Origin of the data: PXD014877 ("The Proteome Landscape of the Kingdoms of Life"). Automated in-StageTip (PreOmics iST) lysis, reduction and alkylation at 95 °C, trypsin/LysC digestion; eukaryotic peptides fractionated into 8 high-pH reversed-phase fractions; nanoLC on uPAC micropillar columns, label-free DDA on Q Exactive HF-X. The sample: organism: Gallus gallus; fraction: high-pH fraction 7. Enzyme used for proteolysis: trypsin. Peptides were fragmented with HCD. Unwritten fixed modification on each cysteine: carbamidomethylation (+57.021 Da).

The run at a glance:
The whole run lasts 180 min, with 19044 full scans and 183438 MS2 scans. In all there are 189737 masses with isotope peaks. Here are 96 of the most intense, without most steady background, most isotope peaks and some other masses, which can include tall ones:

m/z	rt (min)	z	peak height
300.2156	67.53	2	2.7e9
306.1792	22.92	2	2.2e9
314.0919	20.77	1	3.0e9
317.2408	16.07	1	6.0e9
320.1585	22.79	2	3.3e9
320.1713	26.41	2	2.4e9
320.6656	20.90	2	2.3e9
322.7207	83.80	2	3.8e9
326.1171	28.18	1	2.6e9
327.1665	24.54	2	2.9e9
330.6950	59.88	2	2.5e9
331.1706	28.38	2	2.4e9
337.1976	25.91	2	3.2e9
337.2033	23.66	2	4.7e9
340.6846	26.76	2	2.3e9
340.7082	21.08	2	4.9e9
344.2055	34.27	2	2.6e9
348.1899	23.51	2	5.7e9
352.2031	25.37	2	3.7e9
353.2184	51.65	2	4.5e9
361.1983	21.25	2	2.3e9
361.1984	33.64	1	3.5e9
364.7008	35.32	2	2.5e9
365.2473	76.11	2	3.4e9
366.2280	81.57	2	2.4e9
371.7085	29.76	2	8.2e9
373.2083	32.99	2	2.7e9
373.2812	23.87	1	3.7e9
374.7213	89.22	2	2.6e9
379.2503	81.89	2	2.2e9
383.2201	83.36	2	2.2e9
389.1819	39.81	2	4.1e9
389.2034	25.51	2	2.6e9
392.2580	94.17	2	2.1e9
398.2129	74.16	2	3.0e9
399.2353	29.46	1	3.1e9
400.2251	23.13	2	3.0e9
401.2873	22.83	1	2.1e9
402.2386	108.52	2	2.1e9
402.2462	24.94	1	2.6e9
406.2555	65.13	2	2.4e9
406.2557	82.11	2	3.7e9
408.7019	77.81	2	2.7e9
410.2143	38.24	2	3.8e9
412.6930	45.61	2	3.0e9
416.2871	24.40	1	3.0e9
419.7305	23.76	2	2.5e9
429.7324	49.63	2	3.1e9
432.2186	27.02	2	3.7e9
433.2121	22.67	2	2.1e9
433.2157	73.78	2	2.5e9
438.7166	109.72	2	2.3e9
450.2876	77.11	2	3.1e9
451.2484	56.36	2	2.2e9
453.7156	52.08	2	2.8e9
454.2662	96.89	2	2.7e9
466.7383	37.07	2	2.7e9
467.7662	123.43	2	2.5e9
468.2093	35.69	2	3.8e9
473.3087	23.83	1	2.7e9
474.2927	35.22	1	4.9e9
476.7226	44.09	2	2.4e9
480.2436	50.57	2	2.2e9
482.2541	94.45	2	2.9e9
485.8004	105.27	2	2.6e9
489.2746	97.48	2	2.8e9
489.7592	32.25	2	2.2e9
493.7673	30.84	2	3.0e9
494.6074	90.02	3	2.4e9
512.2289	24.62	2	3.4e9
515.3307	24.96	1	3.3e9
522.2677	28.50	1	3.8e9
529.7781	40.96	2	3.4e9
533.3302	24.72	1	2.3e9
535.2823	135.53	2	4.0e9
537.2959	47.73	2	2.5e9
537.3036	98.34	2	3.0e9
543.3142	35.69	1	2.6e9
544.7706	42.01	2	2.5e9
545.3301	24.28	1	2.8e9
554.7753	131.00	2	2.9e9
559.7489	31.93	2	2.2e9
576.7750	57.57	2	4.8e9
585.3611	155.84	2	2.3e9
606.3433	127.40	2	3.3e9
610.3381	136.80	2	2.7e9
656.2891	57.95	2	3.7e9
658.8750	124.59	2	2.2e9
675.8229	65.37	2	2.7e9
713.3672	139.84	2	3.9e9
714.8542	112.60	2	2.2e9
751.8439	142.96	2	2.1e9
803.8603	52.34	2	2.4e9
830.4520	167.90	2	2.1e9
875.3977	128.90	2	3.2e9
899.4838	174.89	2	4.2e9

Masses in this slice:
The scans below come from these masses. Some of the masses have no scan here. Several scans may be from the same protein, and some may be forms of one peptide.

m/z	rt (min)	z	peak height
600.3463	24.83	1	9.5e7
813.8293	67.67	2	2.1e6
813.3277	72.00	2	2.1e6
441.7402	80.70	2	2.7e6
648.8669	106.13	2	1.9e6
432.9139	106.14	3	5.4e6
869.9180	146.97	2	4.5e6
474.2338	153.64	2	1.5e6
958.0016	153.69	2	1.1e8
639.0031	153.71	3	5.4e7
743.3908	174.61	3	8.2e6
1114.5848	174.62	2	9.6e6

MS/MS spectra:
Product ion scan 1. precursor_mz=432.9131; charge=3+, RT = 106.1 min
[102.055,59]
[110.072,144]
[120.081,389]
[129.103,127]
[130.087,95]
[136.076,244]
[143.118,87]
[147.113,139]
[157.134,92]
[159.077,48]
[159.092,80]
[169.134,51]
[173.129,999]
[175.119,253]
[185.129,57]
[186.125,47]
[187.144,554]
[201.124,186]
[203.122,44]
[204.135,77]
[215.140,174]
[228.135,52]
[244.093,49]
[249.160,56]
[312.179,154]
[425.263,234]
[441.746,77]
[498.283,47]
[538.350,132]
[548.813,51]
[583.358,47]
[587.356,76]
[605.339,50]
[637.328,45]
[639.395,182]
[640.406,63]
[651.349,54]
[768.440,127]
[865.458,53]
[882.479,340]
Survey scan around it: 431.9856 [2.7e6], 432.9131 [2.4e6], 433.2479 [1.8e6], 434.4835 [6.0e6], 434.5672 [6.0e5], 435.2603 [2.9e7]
Hits:
* SLTLNETILHR | almost certain
From: Calpain-1 catalytic subunit (O42133)
Fragment assignments:
mz,ion
175.119,y1
312.179,y2
425.263,y3
538.350,y4
639.395,y5
768.440,y6
882.479,y7
441.746,y7++
498.283,y8++
548.813,y9++
201.124,b2
865.458,y7-NH3
173.129,a2
187.144,LT-CO internal
215.140,LT internal
228.135,LN internal
244.093,NE internal
102.055,immonium E
110.072,immonium H

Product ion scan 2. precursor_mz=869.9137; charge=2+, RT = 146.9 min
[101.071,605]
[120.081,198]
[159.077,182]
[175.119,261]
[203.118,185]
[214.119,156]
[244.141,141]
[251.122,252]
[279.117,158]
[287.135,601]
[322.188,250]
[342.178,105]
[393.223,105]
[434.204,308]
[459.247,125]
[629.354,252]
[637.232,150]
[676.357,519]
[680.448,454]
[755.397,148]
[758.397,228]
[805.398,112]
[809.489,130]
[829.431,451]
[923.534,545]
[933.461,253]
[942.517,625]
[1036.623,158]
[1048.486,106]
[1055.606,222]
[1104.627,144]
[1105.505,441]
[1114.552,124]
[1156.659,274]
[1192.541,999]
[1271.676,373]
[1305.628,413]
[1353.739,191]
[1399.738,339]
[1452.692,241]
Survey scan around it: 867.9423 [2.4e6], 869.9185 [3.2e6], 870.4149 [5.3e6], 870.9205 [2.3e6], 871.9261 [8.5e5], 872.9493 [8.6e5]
Hits:
* SAQFLSGDQEPWAFR | almost certain
From: Protein O-GlcNAcase (MGEA5, F1NU68)
Fragment assignments:
mz,ion
175.119,y1
322.188,y2
393.223,y3
676.357,y5
805.398,y6
933.461,y7
1048.486,y8
1105.505,y9
1192.541,y10
1305.628,y11
1452.692,y12
159.077,b2
287.135,b3
434.204,b4
101.071,immonium Q
120.081,immonium F

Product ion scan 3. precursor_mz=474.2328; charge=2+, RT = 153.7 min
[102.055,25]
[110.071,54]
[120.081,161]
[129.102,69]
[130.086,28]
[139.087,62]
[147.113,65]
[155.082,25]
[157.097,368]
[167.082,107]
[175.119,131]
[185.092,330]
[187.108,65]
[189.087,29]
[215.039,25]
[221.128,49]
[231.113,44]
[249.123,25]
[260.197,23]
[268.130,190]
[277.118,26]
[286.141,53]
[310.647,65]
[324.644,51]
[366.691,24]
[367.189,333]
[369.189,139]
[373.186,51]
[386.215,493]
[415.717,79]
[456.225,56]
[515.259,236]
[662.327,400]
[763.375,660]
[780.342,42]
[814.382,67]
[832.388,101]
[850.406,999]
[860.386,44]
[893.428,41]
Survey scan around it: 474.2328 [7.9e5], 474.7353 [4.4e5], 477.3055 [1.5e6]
Hits:
* PSTFEPNR | almost certain
From: Calpain-1 catalytic subunit (O42133)
Fragment assignments:
mz,ion
175.119,y1
386.215,y3
515.259,y4
662.327,y5
763.375,y6
850.406,y7
185.092,b2
286.141,b3
369.189,y3-NH3
373.186,y6-H2O++
167.082,b2-H2O
268.130,b3-H2O
157.097,a2
189.087,ST internal
221.128,TF-CO internal
231.113,TF-H2O internal
249.123,TF internal
277.118,FE internal
102.055,immonium E
120.081,immonium F

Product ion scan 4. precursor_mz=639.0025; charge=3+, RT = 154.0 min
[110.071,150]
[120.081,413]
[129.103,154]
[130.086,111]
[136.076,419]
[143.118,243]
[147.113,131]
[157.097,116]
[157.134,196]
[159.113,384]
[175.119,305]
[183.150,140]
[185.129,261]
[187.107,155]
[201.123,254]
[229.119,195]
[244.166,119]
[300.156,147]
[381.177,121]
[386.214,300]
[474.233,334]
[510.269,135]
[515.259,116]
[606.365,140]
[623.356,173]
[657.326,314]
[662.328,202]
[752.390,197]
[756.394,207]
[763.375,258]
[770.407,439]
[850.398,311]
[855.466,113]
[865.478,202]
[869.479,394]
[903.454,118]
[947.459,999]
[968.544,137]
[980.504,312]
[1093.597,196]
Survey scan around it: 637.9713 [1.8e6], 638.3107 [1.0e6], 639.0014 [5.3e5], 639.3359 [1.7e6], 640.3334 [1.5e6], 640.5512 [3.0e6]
Against scan 3, this peptide measures about 967.53 Da heavier. Recurring here: that scan's y1, y3, y4, y5, y6 and y7.
Hits:
* LPPGEYIVVPSTFEPNR | almost certain
From: Calpain-1 catalytic subunit (O42133)
Fragment assignments:
mz,ion
175.119,y1
386.214,y3
515.259,y4
662.328,y5
763.375,y6
850.398,y7
947.459,y8
474.233,y8++
657.326,b6
770.407,b7
869.479,b8
968.544,b9
752.390,b7-H2O
183.150,a2
381.177,PPGE internal
120.081,immonium F
136.076,immonium Y
Likely co-fragmented peptide: LALDIEIATYR (2+), giving b2 185.129, y4 510.269, y5 623.356, y7 865.478, y8 980.504, y9 1093.597

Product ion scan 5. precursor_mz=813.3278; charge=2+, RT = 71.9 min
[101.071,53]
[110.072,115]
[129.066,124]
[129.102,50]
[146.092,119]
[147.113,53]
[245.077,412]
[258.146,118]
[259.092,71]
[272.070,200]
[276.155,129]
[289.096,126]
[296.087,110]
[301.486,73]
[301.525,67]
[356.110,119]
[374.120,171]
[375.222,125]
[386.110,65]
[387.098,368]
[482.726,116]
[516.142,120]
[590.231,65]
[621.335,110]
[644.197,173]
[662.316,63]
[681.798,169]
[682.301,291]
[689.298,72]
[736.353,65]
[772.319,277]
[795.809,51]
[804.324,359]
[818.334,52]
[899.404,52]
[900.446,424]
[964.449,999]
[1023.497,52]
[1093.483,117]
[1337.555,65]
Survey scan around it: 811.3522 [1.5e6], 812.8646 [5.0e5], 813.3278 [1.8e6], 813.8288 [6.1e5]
Hits:
* QCDEEPMDM[+15.9949]VVEK | almost certain
From: Protein O-GlcNAcase (MGEA5, F1NU68)
Fragment assignments:
mz,ion
147.113,y1
276.155,y2
375.222,y3
621.335,y5
736.353,y6
964.449,y8
482.726,y8++
1093.483,y9
1337.555,y11
289.096,b2
129.102,y1-H2O
258.146,y2-H2O
900.446,y8-CH4SO
272.070,b2-NH3
386.110,b3-H2O
387.098,b3-NH3
516.142,b4-NH3
644.197,b5-H2O
101.071,a1
804.324,precursor-H2O++
245.077,DE internal
259.092,EE internal
356.110,DEE-H2O internal
374.120,DEE internal
590.231,PMDM[+15.9949]V internal
689.298,PMDM[+15.9949]VV internal

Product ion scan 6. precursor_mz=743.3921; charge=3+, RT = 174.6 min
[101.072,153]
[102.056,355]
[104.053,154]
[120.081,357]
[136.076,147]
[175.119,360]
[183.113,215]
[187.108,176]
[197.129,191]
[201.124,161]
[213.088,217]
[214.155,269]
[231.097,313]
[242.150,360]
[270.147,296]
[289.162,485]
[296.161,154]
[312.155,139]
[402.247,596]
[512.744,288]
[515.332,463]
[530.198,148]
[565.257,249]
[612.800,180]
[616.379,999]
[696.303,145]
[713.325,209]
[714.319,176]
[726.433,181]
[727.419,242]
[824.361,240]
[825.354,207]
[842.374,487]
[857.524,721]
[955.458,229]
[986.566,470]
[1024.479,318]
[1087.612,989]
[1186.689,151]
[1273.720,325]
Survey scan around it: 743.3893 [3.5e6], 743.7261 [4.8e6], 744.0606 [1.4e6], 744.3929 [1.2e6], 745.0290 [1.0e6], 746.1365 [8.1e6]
Hits:
* QLAGPDMEISVTELQTILNR | almost certain
From: Calpain-1 catalytic subunit (O42133)
Fragment assignments:
mz,ion
175.119,y1
289.162,y2
402.247,y3
515.332,y4
616.379,y5
857.524,y7
986.566,y8
1087.612,y9
1186.689,y10
1273.720,y11
242.150,b2
713.325,b7
842.374,b8
955.458,b9
726.433,y6-H2O
727.419,y6-NH3
296.161,b3-NH3
565.257,b6-NH3
696.303,b7-NH3
824.361,b8-H2O
825.354,b8-NH3
1024.479,b10-H2O
101.072,a1
214.155,a2
183.113,IS-H2O internal
187.108,SV internal
201.124,IS internal
213.088,PD internal
231.097,TE internal
102.056,immonium E
104.053,immonium M

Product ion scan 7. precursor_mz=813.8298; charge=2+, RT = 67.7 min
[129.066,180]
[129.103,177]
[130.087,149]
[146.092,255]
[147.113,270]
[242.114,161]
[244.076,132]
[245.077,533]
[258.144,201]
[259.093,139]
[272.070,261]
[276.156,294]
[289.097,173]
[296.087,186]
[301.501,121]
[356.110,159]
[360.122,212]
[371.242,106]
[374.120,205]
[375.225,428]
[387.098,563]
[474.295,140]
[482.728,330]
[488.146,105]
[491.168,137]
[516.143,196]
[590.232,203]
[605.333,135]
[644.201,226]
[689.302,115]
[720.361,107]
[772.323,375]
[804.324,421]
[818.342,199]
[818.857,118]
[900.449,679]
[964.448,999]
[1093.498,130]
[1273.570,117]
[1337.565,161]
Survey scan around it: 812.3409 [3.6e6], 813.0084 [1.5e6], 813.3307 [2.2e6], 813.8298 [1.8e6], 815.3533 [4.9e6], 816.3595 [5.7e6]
Hits:
* QCDEEPM[+15.9949]DMVVEK isolated at M+1 | almost certain
From: Protein O-GlcNAcase (MGEA5, F1NU68)
Fragment assignments:
mz,ion
147.113,y1
276.156,y2
375.225,y3
474.295,y4
605.333,y5
720.361,y6
964.448,y8
482.728,y8++
1093.498,y9
1337.565,y11
289.097,b2
129.103,y1-H2O
130.087,y1-NH3
258.144,y2-H2O
900.449,y8-CH4SO
1273.570,y11-CH4SO
272.070,b2-NH3
387.098,b3-NH3
516.143,b4-NH3
644.201,b5-H2O
804.324,precursor-H2O++
245.077,DE internal
259.093,EE internal
356.110,DEE-H2O internal
360.122,PM[+15.9949]D internal
374.120,DEE internal
590.232,PM[+15.9949]DMV internal
689.302,PM[+15.9949]DMVV internal

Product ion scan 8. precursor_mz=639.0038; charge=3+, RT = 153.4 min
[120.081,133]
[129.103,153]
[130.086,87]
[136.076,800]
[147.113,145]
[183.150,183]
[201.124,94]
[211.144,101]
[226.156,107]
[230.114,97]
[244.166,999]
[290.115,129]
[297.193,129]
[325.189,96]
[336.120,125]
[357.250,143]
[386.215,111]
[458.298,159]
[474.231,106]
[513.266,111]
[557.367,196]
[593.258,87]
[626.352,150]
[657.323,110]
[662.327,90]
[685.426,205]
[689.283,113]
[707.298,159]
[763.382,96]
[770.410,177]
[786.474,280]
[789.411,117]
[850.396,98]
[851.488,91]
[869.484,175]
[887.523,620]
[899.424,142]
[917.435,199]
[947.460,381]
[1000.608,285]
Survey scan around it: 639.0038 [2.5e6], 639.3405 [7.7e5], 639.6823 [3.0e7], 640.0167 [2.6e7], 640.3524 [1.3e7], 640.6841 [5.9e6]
Same precursor as scan 4. Shared peaks include scan 4's b7, b8, y3, y5, y6, y7, y8 and y8++.
Hits:
* LPPGEYIVVPSTFEPNR | almost certain
From: Calpain-1 catalytic subunit (O42133)
Fragment assignments:
mz,ion
386.215,y3
662.327,y5
763.382,y6
850.396,y7
947.460,y8
474.231,y8++
211.144,b2
657.323,b6
770.410,b7
869.484,b8
183.150,a2
120.081,immonium F
136.076,immonium Y
Likely co-fragmented peptide: GSYGDLGGPIITTQVTIPK (3+), giving y1 147.113, y2 244.166, y3 357.250, y4 458.298, y5 557.367, b6 593.258, y6 685.426, b8 707.298, y7 786.474, y8 887.523, b10 917.435, y9 1000.608

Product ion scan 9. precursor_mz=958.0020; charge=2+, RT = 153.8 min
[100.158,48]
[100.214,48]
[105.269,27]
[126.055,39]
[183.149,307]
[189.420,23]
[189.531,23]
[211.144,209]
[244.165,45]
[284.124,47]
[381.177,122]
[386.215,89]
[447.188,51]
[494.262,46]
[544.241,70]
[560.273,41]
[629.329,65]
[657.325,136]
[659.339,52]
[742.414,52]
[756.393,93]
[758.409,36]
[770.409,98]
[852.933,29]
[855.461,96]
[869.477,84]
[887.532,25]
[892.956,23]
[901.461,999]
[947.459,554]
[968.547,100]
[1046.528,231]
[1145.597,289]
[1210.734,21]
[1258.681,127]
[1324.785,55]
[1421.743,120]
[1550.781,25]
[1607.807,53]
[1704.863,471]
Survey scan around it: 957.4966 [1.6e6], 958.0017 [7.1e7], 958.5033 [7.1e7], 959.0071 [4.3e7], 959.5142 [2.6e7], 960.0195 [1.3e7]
The same neutral mass as scan 8, in a different charge state and at about the same time. Recurring here: scan 8's b2, b6, b7, b8, y3 and y8.
Hits:
* LPPGEYIVVPSTFEPNR | almost certain
From: Calpain-1 catalytic subunit (O42133)
Fragment assignments:
mz,ion
386.215,y3
947.459,y8
1046.528,y9
1145.597,y10
1258.681,y11
1421.743,y12
1550.781,y13
1607.807,y14
1704.863,y15
852.933,y15++
901.461,y16++
211.144,b2
494.262,b5
657.325,b6
770.409,b7
869.477,b8
968.547,b9
183.149,a2
629.329,a6
742.414,a7
284.124,PGE internal
381.177,PPGE internal
447.188,PGEY internal
544.241,PPGEY internal
560.273,PGEYI internal
659.339,PGEYIV internal

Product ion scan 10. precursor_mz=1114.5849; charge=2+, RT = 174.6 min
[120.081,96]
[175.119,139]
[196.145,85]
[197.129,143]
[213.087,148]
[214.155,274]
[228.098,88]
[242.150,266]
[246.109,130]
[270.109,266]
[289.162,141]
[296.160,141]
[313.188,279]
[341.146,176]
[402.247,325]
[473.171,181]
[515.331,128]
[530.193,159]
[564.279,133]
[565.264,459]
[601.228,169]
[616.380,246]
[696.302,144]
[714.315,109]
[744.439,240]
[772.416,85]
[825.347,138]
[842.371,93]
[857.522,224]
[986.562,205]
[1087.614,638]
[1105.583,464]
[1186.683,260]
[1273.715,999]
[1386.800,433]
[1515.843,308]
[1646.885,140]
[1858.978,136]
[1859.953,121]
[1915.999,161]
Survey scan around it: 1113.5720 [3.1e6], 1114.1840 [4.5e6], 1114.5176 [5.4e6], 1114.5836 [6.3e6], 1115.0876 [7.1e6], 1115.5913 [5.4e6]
Same neutral mass as scan 6, at another charge and at about the same time. Recurring here: scan 6's y3, y4, y5, y7, y8, y9, y10 and y11.
Hits:
* QLAGPDMEISVTELQTILNR | almost certain
From: Calpain-1 catalytic subunit (O42133)
Fragment assignments:
mz,ion
175.119,y1
289.162,y2
402.247,y3
515.331,y4
616.380,y5
744.439,y6
857.522,y7
986.562,y8
1087.614,y9
1186.683,y10
1273.715,y11
1386.800,y12
1515.843,y13
1646.885,y14
1858.978,y16
1915.999,y17
242.150,b2
313.188,b3
842.371,b8
296.160,b3-NH3
564.279,b6-H2O
565.264,b6-NH3
696.302,b7-NH3
825.347,b8-NH3
214.155,a2
1105.583,precursor-H2O++
213.087,PD internal
270.109,GPD internal
341.146,AGPD internal
473.171,PDME internal

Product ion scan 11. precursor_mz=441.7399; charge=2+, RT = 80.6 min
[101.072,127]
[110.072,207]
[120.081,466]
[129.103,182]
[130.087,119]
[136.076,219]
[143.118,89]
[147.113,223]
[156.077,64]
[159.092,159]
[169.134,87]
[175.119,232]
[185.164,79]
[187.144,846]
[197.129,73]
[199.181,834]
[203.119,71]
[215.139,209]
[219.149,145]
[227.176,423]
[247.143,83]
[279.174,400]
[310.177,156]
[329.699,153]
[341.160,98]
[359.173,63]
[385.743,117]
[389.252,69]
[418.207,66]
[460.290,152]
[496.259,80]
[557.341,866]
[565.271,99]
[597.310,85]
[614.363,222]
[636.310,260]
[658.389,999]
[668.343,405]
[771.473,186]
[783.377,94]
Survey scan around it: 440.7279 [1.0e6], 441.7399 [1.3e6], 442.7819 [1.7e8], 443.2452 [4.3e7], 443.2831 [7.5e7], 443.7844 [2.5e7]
Hits:
* TLATWYK | almost certain
From: Protein O-GlcNAcase (MGEA5, F1NU68)
Fragment assignments:
mz,ion
147.113,y1
310.177,y2
496.259,y3
597.310,y4
668.343,y5
215.139,b2
129.103,y1-H2O
130.087,y1-NH3
197.129,b2-H2O
187.144,a2
341.160,ATW-H2O internal
359.173,ATW internal
136.076,immonium Y
159.092,immonium W

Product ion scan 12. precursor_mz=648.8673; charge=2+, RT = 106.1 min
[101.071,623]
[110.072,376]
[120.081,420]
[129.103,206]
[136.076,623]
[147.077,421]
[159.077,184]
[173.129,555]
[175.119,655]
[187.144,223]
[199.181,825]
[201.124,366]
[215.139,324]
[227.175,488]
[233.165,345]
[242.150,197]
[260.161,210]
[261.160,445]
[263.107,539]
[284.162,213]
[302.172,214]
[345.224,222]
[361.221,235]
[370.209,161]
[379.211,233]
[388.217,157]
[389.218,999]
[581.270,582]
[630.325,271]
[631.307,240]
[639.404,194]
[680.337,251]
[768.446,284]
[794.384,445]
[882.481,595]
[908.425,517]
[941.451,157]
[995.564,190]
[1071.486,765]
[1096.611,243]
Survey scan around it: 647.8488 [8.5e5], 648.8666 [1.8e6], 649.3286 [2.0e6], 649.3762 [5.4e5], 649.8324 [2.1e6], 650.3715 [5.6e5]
The same neutral mass as scan 1, at another charge and at about the same time. Shared peaks include scan 1's b2, y1 and y7.
Hits:
* SLTLNETILHR | almost certain
From: Calpain-1 catalytic subunit (O42133)
Fragment assignments:
mz,ion
175.119,y1
882.481,y7
995.564,y8
1096.611,y9
201.124,b2
302.172,b3
284.162,b3-H2O
173.129,a2
110.072,immonium H

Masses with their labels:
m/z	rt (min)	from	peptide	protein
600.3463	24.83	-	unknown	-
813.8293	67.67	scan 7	QCDEEPM[+15.9949]DMVVEK isolated at M+1	MGEA5
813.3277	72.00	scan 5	QCDEEPMDM[+15.9949]VVEK	MGEA5
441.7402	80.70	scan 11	TLATWYK	MGEA5
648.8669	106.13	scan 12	SLTLNETILHR	Calpain-1 catalytic subunit (O42133)
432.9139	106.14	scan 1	SLTLNETILHR	Calpain-1 catalytic subunit (O42133)
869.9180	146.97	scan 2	SAQFLSGDQEPWAFR	MGEA5
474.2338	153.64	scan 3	PSTFEPNR	Calpain-1 catalytic subunit (O42133)
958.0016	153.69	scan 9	LPPGEYIVVPSTFEPNR	Calpain-1 catalytic subunit (O42133)
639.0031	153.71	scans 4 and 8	LPPGEYIVVPSTFEPNR	Calpain-1 catalytic subunit (O42133)
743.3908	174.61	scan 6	QLAGPDMEISVTELQTILNR	Calpain-1 catalytic subunit (O42133)
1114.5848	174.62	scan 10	QLAGPDMEISVTELQTILNR	Calpain-1 catalytic subunit (O42133)

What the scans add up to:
- Scans 1, 3, 4, 6, 8, 9, 10 and 12: 4 peptides of Calpain-1 catalytic subunit (O42133). These scans cover residues 123-133, 490-506 and 554-573 of its 715 residues.
- Scans 2, 5, 7 and 11: 3 peptides of Protein O-GlcNAcase (MGEA5, F1NU68). These scans cover residues 323-329, 455-467 and 663-677 of its 911 residues.